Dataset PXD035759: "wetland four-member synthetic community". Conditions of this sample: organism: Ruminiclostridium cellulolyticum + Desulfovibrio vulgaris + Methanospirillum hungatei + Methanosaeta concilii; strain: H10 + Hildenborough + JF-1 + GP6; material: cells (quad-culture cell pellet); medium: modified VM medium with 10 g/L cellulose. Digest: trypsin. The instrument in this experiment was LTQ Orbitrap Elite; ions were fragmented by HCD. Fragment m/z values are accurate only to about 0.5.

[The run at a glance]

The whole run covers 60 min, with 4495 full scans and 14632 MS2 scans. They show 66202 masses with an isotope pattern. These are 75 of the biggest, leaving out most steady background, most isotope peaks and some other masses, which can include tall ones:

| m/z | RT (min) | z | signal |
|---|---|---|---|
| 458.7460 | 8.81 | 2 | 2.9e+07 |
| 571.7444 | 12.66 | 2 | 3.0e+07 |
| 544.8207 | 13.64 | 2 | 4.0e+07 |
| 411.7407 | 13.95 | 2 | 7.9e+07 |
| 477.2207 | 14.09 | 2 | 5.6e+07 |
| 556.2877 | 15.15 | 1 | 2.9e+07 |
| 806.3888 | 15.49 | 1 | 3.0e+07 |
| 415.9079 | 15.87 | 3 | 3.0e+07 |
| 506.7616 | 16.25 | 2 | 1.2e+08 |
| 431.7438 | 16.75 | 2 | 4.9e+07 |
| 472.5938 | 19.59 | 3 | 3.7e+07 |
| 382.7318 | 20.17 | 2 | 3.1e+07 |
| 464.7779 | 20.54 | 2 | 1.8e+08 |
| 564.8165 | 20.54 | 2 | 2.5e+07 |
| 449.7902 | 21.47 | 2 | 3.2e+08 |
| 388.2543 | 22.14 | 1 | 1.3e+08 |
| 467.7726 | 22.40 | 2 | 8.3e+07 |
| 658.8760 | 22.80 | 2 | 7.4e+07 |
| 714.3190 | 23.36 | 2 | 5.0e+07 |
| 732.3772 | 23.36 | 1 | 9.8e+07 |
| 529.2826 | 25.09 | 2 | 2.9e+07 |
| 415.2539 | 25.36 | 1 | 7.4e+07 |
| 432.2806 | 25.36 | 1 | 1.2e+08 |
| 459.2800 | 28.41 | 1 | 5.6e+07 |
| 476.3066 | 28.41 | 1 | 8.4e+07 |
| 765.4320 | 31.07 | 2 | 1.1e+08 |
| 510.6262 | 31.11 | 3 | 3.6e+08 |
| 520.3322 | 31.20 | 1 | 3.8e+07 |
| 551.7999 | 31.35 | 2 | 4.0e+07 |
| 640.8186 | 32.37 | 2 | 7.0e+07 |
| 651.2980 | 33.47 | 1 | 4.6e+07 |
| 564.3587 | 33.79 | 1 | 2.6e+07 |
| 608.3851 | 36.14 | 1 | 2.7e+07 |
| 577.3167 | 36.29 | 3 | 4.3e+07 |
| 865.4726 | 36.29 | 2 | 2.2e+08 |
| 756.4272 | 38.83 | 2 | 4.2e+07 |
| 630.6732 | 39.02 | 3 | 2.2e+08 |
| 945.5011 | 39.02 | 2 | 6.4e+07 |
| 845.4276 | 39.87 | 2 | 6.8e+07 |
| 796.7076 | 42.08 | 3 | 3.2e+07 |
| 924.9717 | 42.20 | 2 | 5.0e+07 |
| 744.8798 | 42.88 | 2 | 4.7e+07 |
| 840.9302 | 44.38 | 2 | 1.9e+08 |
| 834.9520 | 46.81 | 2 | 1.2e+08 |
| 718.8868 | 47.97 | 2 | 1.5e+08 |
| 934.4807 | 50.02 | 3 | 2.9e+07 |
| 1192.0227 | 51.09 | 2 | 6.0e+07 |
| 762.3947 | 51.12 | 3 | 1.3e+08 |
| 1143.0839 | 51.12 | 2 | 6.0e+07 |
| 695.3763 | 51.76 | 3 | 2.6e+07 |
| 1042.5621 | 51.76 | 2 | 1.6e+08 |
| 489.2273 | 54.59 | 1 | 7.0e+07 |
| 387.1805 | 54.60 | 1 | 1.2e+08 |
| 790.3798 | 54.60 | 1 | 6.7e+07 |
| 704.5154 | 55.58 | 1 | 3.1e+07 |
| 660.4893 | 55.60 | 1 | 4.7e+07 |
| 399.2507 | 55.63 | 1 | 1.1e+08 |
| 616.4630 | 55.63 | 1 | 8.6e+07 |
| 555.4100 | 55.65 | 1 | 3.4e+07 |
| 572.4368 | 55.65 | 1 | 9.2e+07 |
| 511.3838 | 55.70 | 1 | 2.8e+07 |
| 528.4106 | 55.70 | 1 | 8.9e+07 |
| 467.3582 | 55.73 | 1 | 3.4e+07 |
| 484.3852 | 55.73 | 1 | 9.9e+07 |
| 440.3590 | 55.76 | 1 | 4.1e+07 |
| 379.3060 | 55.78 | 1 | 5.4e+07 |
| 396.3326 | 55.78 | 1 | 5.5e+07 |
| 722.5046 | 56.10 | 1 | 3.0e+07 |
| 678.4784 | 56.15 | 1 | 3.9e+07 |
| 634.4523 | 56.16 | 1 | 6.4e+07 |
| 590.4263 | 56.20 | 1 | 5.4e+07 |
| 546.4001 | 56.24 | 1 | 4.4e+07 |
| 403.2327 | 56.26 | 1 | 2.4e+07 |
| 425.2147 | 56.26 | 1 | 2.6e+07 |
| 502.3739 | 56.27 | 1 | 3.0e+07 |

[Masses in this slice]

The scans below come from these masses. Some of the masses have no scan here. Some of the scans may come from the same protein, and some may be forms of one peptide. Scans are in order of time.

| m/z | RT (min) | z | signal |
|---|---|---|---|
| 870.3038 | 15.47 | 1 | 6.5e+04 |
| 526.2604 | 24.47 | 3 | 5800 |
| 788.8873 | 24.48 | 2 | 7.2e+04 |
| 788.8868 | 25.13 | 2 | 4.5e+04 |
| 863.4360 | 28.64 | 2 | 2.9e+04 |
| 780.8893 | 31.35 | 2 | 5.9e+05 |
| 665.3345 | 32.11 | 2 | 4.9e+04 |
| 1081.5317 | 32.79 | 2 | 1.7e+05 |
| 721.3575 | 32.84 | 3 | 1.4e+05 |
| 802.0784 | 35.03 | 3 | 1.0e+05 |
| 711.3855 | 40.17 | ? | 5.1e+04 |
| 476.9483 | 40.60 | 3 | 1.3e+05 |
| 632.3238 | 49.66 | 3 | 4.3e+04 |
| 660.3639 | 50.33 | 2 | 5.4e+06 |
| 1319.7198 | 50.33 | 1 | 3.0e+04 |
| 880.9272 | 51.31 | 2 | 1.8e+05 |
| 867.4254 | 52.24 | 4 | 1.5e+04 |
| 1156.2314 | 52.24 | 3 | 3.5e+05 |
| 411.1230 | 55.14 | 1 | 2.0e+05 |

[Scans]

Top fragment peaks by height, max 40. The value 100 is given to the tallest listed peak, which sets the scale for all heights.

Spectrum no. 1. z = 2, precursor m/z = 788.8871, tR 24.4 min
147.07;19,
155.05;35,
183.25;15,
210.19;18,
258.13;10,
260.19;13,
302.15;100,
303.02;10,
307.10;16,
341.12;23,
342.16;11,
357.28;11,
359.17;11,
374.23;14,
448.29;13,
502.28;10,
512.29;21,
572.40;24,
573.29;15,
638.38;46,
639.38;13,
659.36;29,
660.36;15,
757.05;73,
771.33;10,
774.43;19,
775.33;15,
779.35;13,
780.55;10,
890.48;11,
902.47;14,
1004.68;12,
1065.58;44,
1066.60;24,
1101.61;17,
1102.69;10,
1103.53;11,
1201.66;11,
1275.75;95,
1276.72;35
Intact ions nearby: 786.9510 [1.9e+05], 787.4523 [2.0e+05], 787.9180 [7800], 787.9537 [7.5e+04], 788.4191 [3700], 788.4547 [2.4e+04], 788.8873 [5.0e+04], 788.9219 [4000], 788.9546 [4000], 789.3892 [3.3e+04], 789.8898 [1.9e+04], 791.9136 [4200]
Candidates:
#1 PGM(+15.99)PIYQDSPTNLK (99%)
Protein: DUF6385 domain-containing protein (Ccel_3404, B8I1Q7)
Ion assignments: 302.15 [b3], 1275.75 [y11], 638.38 [y11^2], 1065.58 [y9], 155.05 [b2], 1276.72 [y11+i], 659.36 [y6], 572.40 [y5], 1066.60 [y9+i], 512.29 [b5], 774.43 [y7], 147.07 [y1], 660.36 [y6+i], 902.47 [y8], 374.23 [y3], 260.19 [y2], 357.28 [y3-NH3], 890.48 [a8]

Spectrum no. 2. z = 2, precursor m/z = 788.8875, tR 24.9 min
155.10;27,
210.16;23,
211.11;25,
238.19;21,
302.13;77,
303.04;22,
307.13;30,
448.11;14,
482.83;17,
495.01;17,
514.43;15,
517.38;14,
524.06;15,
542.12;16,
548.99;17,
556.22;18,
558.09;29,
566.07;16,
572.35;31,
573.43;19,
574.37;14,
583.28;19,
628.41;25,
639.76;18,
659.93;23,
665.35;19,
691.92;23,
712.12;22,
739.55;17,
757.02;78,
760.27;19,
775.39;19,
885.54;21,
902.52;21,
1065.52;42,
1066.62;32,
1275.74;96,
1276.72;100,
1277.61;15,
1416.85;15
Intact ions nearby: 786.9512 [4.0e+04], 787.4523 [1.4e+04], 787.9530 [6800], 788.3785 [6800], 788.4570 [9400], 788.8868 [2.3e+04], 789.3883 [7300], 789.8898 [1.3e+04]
Same precursor as scan 1. Shared peaks include that scan's b2, b3, y5, y8, y9 and y11.
Candidates:
#1 PGM(+15.99)PIYQDSPTNLK (90%)
Protein: DUF6385 domain-containing protein (Ccel_3404, B8I1Q7)
Ion assignments: 1275.74 [y11], 302.13 [b3], 1065.52 [y9], 1066.62 [y9+i], 572.35 [y5], 155.10 [b2], 712.12 [y12^2], 885.54 [y8-NH3], 902.52 [y8], 775.39 [a7]

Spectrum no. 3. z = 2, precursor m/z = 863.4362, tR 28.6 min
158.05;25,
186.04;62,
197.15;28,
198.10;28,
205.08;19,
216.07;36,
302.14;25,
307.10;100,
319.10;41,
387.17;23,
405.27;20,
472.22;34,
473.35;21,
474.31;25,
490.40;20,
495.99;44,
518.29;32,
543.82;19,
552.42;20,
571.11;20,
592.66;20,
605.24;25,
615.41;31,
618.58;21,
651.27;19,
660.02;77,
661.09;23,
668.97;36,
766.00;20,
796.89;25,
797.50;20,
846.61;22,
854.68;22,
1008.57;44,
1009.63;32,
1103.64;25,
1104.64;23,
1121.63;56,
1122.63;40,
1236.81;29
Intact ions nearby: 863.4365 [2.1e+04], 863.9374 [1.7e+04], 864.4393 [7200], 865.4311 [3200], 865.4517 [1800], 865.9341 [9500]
Candidates:
#1 KYLLNSSTTINTANAD (99%)
Protein: Endoglucanase F (celCCF, P37698)
Ion assignments: 1121.63 [b10], 1008.57 [b9], 319.10 [y3], 1122.63 [b10+i], 668.97 [b12^2], 518.29 [b4], 1009.63 [b9+i], 615.41 [b5-NH3], 302.14 [y3-NH3], 605.24 [y6], 1103.64 [b10-H2O], 796.89 [b15^2], 387.17 [b3-H2O], 854.68 [p-H2O^2], 618.58 [b11^2], 490.40 [a4], 405.27 [b3], 205.08 [y2]

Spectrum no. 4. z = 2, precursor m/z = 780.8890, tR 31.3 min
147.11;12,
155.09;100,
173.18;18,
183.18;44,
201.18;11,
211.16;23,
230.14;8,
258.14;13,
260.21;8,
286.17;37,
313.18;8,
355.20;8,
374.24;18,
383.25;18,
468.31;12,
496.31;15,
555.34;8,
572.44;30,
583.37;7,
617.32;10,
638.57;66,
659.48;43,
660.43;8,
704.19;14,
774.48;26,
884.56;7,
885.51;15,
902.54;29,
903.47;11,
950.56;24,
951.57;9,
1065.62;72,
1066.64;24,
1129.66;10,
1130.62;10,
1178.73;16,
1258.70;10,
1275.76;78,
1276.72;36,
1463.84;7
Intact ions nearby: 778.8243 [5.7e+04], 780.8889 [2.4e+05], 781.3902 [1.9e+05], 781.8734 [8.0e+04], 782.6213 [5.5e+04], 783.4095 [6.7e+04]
Relative to scan 1, the neutral mass is about 16.00 Da lighter. Recurring here: that scan's y3, y5, y6, y7, y8, y9, y11 and y11^2. Shifted by that mass: scan 1's b3 to 286.17, b5 to 496.31.
Candidates:
#1 PGMPIYQDSPTNLK (99%)
Protein: DUF6385 domain-containing protein (Ccel_3404, B8I1Q7)
Ion assignments: 155.09 [b2], 1275.76 [y11], 1065.62 [y9], 638.57 [y11^2], 659.48 [y6], 286.17 [b3], 1276.72 [y11+i], 572.44 [y5], 902.54 [y8], 774.48 [y7], 1066.64 [y9+i], 383.25 [b4], 374.24 [y3], 1178.73 [y10], 885.51 [y8-NH3 or b8-NH3], 496.31 [b5], 704.19 [y12^2], 258.14 [a3], 147.11 [y1], 468.31 [a5], 903.47 [y8+i], 1258.70 [y11-NH3], 355.20 [a4], 260.21 [y2], 660.43 [y6+i], 555.34 [y5-NH3], 1463.84 [y13]

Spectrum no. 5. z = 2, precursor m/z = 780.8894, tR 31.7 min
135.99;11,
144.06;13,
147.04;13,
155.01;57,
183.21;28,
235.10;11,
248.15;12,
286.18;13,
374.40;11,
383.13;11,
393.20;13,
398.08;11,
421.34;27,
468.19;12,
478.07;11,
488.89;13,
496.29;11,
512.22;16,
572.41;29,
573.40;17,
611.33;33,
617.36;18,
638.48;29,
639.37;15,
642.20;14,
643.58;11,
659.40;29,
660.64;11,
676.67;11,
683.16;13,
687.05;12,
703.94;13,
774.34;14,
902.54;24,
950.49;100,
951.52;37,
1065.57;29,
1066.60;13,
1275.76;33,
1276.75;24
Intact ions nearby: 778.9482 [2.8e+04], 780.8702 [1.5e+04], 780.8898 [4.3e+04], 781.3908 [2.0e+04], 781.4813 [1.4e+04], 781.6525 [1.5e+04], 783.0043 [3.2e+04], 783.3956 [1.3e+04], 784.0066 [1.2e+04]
The same precursor as scan 4 and at about the same time. Shared peaks include scan 4's y3, y5, y7, y8, y9, y11, y11^2 and y12^2.
Candidates:
#1 PGMPIYQDSPTNLK (99%)
Protein: DUF6385 domain-containing protein (Ccel_3404, B8I1Q7)
Ion assignments: 155.01 [b2], 1275.76 [y11], 572.41 [y5], 659.40 [b6 or y6], 1065.57 [y9], 638.48 [y11^2], 902.54 [y8], 1276.75 [y11+i], 774.34 [y7], 703.94 [y12^2], 286.18 [b3], 147.04 [y1], 1066.60 [y9+i], 135.99 [Y immonium], 374.40 [y3], 383.13 [b4], 496.29 [b5]

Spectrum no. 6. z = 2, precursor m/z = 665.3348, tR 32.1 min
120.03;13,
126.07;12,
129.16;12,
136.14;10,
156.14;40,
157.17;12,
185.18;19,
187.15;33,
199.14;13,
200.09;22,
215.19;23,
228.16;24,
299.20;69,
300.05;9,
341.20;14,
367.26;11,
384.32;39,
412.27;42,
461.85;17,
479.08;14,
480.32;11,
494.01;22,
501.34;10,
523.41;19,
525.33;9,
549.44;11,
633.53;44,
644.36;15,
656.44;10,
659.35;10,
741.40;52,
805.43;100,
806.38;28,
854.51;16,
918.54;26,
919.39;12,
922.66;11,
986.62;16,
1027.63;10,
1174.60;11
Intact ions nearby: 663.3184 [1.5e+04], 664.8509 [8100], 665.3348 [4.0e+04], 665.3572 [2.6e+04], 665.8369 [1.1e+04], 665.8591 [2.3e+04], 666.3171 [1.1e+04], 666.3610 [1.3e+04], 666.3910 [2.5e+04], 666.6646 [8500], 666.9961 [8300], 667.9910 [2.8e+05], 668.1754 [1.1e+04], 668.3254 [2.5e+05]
Candidates: none found

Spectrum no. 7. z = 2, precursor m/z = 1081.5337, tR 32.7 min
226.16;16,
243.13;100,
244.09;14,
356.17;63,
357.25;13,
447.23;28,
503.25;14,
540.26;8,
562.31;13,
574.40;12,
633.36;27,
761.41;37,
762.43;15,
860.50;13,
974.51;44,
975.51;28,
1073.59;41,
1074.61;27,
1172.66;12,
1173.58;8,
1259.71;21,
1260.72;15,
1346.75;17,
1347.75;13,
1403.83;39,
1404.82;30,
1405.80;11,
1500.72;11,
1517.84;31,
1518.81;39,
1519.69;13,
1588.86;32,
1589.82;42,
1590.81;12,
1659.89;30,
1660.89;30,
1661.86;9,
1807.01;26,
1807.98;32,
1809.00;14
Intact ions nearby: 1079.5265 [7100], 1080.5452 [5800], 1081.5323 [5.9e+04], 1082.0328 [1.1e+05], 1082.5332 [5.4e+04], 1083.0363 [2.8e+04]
Candidates:
#1 NQIFAANGSSVVNVQADNTGR (99%)
Protein: DUF6385 domain-containing protein (Ccel_3404, B8I1Q7)
Ion assignments: 243.13 [b2], 356.17 [b3], 974.51 [y9], 1073.59 [y10], 1403.83 [y14], 761.41 [y7], 1807.98 [y18+i], 1588.86 [y16], 1517.84 [y15], 1404.82 [y14+i], 1659.89 [y17], 1660.89 [y17+i], 447.23 [y4], 975.51 [y9+i], 1074.61 [y10+i], 633.36 [y6], 1807.01 [y18], 1259.71 [y12], 1346.75 [y13], 226.16 [b2-NH3], 762.43 [y7+i], 1260.72 [y12+i], 503.25 [b4], 562.31 [y5], 357.25 [b3+i], 860.50 [y8], 1347.75 [y13+i], 1172.66 [y11], 574.40 [b5], 1500.72 [y15-NH3], 1173.58 [y11+i]

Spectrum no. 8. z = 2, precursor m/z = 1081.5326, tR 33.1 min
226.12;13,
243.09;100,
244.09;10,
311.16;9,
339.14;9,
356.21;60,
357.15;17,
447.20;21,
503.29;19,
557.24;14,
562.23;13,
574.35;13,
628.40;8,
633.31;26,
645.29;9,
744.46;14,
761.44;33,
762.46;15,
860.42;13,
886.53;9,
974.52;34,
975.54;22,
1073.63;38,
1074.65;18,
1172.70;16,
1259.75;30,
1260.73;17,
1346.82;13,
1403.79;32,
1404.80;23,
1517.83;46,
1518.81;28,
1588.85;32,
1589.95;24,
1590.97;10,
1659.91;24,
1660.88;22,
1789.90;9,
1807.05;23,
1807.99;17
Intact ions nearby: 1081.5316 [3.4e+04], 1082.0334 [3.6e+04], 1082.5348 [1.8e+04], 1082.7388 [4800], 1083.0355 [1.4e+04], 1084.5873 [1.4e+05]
The same precursor as scan 7 and at about the same time. The peaks in common include scan 7's y11, y12, y13, y14, y15, y16, y17 and y18.
Candidates:
#1 NQIFAANGSSVVNVQADNTGR (99%)
Protein: DUF6385 domain-containing protein (Ccel_3404, B8I1Q7)
Ion assignments: 243.09 [b2], 356.21 [b3], 1517.83 [y15], 1073.63 [y10], 974.52 [y9], 761.44 [y7], 1588.85 [y16], 1403.79 [y14], 1259.75 [y12], 1518.81 [y15+i], 633.31 [y6], 1589.95 [y16+i], 1659.91 [y17], 1807.05 [y18], 1404.80 [y14+i], 1660.88 [y17+i], 975.54 [y9+i], 447.20 [y4], 503.29 [b4], 1074.65 [y10+i], 1260.73 [y12+i], 357.15 [b3+i], 1807.99 [y18+i], 1172.70 [y11], 762.46 [y7+i], 744.46 [y7-NH3], 557.24 [b5-NH3], 574.35 [b5], 860.42 [y8], 562.23 [y5], 1346.82 [y13], 226.12 [b2-NH3], 1789.90 [y18-NH3], 339.14 [b3-NH3], 886.53 [b9-NH3], 645.29 [b6], 628.40 [b6-NH3]

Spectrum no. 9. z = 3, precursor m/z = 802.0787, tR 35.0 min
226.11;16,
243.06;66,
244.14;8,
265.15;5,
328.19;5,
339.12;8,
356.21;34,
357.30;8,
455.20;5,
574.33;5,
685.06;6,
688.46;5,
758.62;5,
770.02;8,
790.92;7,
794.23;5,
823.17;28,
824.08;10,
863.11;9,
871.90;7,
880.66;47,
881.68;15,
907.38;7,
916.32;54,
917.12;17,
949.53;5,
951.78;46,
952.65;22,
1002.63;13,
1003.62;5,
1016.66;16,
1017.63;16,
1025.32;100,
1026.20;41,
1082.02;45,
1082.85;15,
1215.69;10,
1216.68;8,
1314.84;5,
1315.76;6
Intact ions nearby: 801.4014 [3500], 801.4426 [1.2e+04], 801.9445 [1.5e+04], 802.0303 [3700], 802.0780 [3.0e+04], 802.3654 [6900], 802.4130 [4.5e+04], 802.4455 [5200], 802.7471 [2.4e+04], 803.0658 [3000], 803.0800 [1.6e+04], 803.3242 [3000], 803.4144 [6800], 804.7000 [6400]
Candidates:
#1 NQIFAAN(+0.98)GSSVVNVQADNTGRLK (80%)
#2 NQIFAANGSSVVN(+0.98)VQADNTGRLK (5%)
The doubt is over which residue is modified.
Protein: DUF6385 domain-containing protein (Ccel_3404, B8I1Q7)
Ion assignments for the leading candidate: 1025.32 [y20^2], 243.06 [b2], 916.32 [y18^2 or b18^2], 880.66 [y17^2], 951.78 [y19^2], 1082.02 [y21^2], 356.21 [b3], 823.17 [y16^2], 226.11 [b2-NH3], 1002.63 [y9], 1215.69 [y11], 339.12 [b3-NH3], 357.30 [b3+i], 1216.68 [y11+i], 455.20 [y4-H2O], 688.46 [y6], 1314.84 [y12], 1003.62 [y9+i], 328.19 [a3]

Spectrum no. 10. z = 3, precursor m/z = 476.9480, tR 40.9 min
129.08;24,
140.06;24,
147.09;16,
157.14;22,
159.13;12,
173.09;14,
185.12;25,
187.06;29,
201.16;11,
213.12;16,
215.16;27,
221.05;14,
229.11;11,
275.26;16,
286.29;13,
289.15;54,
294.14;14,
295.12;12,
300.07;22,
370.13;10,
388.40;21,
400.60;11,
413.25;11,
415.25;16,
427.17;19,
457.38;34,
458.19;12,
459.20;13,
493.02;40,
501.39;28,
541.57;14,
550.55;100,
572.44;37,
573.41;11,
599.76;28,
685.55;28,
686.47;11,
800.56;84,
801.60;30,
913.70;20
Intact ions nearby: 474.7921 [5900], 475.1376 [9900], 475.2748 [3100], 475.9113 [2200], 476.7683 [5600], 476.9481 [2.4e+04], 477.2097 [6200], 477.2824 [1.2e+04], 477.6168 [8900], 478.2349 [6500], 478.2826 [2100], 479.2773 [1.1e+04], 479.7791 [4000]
Candidates:
#1 ETVDAIDLAILKK (99%)
Protein: Endoglucanase F (celCCF, P37698)
Ion assignments: 550.55 [y10^2], 800.56 [y7], 493.02 [y9^2], 572.44 [y5], 457.38 [y8^2], 801.60 [y7+i], 685.55 [y6], 501.39 [y4], 388.40 [y3], 913.70 [y8], 427.17 [b4-H2O], 147.09 [y1], 213.12 [b2-H2O], 275.26 [y2], 541.57 [y10-H2O^2], 400.60 [y11^3 or y7^2], 573.41 [y5+i], 686.47 [y6+i]

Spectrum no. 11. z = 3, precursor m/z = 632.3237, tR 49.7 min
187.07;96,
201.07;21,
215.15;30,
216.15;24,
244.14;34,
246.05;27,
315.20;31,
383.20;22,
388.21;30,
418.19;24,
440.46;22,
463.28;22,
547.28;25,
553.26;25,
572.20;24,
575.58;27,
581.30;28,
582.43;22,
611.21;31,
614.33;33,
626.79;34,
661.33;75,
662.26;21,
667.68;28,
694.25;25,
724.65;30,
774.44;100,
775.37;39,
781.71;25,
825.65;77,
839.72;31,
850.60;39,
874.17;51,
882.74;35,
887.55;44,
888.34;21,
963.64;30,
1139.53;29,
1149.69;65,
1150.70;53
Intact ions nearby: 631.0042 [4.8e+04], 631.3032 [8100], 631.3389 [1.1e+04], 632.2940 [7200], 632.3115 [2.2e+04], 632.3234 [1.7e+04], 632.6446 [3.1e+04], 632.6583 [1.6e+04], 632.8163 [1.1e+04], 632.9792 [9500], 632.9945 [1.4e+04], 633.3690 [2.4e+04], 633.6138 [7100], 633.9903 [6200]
Candidates:
#1 MNSDNAIDAIDYALLKK (99%)
Protein: Endoglucanase F (celCCF, P37698)
Ion assignments: 825.65 [y15^2], 1149.69 [y10], 1150.70 [y10+i], 850.60 [y7], 882.74 [y16^2], 315.20 [b3-H2O], 388.21 [y3], 963.64 [y8], 724.65 [y13^2], 667.68 [y12^2], 246.05 [b2], 575.58 [y10^2], 781.71 [y14^2]

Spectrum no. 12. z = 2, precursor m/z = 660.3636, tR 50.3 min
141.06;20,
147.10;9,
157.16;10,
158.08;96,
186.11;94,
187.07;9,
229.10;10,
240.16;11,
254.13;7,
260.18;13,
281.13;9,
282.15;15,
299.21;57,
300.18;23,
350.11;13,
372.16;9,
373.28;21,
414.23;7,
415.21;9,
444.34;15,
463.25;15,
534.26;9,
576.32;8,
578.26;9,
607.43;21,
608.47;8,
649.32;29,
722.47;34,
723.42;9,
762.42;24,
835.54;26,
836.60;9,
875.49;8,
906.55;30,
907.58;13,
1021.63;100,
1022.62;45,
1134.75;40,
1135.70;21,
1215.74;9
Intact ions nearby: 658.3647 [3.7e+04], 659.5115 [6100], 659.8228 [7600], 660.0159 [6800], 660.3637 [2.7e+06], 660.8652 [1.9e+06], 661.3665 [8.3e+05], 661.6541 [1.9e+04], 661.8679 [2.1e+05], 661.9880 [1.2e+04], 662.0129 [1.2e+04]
Candidates:
#1 NAIDAIDYALLK (99%)
Protein: Endoglucanase F (celCCF, P37698)
Ion assignments: 1021.63 [y9], 158.08 [a2], 186.11 [b2], 299.21 [b3], 1022.62 [y9+i], 1134.75 [y10], 722.47 [y6], 906.55 [y8], 835.54 [y7], 607.43 [y5], 373.28 [y3], 1135.70 [y10+i], 282.15 [b3-NH3], 444.34 [y4], 907.58 [y8+i], 260.18 [y2], 723.42 [y6+i], 147.10 [y1], 281.13 [b3-H2O], 836.60 [y7+i], 608.47 [y5+i], 414.23 [b4]

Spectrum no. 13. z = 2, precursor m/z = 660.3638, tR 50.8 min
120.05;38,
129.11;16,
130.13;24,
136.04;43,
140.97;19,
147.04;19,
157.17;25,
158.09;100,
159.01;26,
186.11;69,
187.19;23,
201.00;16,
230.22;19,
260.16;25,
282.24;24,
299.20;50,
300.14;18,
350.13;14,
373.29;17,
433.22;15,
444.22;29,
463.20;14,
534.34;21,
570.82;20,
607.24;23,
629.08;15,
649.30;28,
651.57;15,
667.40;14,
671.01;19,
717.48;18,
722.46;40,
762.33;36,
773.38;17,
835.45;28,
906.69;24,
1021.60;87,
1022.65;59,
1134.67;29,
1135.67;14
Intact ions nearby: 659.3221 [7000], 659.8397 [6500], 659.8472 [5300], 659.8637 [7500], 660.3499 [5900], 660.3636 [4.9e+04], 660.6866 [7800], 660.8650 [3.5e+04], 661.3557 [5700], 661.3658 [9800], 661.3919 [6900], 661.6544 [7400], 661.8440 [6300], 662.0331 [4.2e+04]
Same precursor as scan 12 and at about the same time. The peaks in common include that scan's y2, y3, y4, y6, y7, y8, y9 and y10.
Candidates:
#1 NAIDAIDYALLK (99%)
Protein: Endoglucanase F (celCCF, P37698)
Ion assignments: 158.09 [a2], 1021.60 [y9], 186.11 [b2], 1022.65 [y9+i], 299.20 [b3], 136.04 [Y immonium], 722.46 [y6], 444.22 [y4], 1134.67 [y10], 835.45 [y7], 260.16 [y2], 282.24 [b3-NH3], 906.69 [y8], 130.13 [y1-NH3], 147.04 [y1], 373.29 [y3], 129.11 [y1-H2O], 651.57 [p-H2O^2], 1135.67 [y10+i]

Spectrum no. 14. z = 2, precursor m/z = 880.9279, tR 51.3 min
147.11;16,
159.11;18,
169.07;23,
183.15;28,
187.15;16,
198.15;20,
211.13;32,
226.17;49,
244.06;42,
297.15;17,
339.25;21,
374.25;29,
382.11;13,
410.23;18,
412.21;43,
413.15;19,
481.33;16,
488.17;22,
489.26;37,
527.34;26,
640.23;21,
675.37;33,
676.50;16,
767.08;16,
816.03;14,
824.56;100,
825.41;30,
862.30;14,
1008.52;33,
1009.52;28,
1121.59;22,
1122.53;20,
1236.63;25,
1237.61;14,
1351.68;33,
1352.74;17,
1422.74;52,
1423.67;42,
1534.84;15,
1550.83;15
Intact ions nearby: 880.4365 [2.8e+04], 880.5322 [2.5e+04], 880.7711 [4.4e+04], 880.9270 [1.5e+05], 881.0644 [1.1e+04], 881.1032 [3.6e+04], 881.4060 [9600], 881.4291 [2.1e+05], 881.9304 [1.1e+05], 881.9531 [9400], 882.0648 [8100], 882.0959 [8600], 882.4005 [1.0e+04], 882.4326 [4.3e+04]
Candidates:
#1 LPQADDIEGFWDNLK (99%)
Protein: Beta-ketoacyl synthase (Ccel_0976, B8I978)
Ion assignments: 824.56 [y14^2], 1422.74 [y12], 1423.67 [y12+i], 489.26 [y4], 1008.52 [y8], 1351.68 [y11], 675.37 [y5], 211.13 [b2], 374.25 [y3], 183.15 [a2], 1236.63 [y10], 1121.59 [y9], 640.23 [b6], 339.25 [b3], 410.23 [b4], 159.11 [W immonium], 1352.74 [y11+i], 767.08 [y13-H2O^2], 147.11 [y1], 1550.83 [y13], 1237.61 [y10+i]

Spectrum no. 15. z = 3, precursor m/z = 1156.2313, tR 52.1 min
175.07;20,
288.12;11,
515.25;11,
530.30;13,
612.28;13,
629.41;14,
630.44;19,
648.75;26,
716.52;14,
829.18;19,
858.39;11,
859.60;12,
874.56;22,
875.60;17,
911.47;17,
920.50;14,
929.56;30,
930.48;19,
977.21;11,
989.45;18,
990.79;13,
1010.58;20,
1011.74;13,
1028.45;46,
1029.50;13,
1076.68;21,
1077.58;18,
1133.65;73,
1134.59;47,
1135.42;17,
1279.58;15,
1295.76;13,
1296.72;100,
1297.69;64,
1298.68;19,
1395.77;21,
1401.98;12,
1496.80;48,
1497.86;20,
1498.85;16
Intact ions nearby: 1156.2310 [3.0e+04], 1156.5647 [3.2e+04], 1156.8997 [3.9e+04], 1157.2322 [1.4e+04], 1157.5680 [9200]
Candidates:
#1 VATDSSSPLAVDVDEAVNSITVYGSDGTSNQVLR (99%)
Protein: DUF6385 domain-containing protein (Ccel_3404, B8I1Q7)
Ion assignments: 1296.72 [y12], 1133.65 [y11], 1297.69 [y12+i], 1496.80 [y14], 1134.59 [y11+i], 1028.45 [b11], 929.56 [b10], 874.56 [y8], 1076.68 [y10], 1395.77 [y13], 1010.58 [b11-H2O], 175.07 [y1], 1497.86 [y14+i], 630.44 [b7-H2O], 930.48 [b10+i], 829.18 [b17^2], 1077.58 [y10+i], 989.45 [y9], 911.47 [b10-H2O], 1279.58 [y12-NH3], 920.50 [b19-H2O^2], 716.52 [y6], 629.41 [y5], 1011.74 [b11-H2O+i], 1029.50 [b11+i], 977.21 [b20-H2O^2], 858.39 [b9]

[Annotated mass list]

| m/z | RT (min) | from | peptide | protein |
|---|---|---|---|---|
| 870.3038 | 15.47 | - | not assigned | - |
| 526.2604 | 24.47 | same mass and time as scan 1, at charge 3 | PGM(+15.99)PIYQDSPTNLK | DUF6385 domain-containing protein (B8I1Q7) |
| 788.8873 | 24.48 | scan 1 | PGM(+15.99)PIYQDSPTNLK | DUF6385 domain-containing protein (B8I1Q7) |
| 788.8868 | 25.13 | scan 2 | PGM(+15.99)PIYQDSPTNLK | DUF6385 domain-containing protein (B8I1Q7) |
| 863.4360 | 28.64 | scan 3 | KYLLNSSTTINTANAD | celCCF |
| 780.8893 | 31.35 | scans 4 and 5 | PGMPIYQDSPTNLK | DUF6385 domain-containing protein (B8I1Q7) |
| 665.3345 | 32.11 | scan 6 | not assigned | - |
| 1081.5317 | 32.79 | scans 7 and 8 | NQIFAANGSSVVNVQADNTGR | DUF6385 domain-containing protein (B8I1Q7) |
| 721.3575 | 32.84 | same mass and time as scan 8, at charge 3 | NQIFAANGSSVVNVQADNTGR | DUF6385 domain-containing protein (B8I1Q7) |
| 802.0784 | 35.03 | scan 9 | NQIFAAN(+0.98)GSSVVNVQADNTGRLK (site uncertain) | DUF6385 domain-containing protein (B8I1Q7) |
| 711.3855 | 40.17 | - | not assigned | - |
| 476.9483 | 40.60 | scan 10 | ETVDAIDLAILKK | celCCF |
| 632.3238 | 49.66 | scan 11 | MNSDNAIDAIDYALLKK | celCCF |
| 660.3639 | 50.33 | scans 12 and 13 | NAIDAIDYALLK | celCCF |
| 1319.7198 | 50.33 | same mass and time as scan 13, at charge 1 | NAIDAIDYALLK | celCCF |
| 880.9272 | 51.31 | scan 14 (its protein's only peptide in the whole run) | LPQADDIEGFWDNLK | Beta-ketoacyl synthase (B8I978) (rests on one peptide) |
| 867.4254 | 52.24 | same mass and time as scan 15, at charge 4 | VATDSSSPLAVDVDEAVNSITVYGSDGTSNQVLR | DUF6385 domain-containing protein (B8I1Q7) |
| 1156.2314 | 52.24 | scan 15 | VATDSSSPLAVDVDEAVNSITVYGSDGTSNQVLR | DUF6385 domain-containing protein (B8I1Q7) |
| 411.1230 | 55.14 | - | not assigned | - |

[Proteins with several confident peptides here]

- Scans 1, 2, 4, 5, 7, 8, 9 and 15: 4 peptides of DUF6385 domain-containing protein (Ccel_3404, B8I1Q7). These scans cover residues 2-72 of its 534 residues.
- Scans 3, 10, 11, 12 and 13: 4 peptides of Endoglucanase F (celCCF, P37698). These scans cover residues 672-716 of its 722 residues.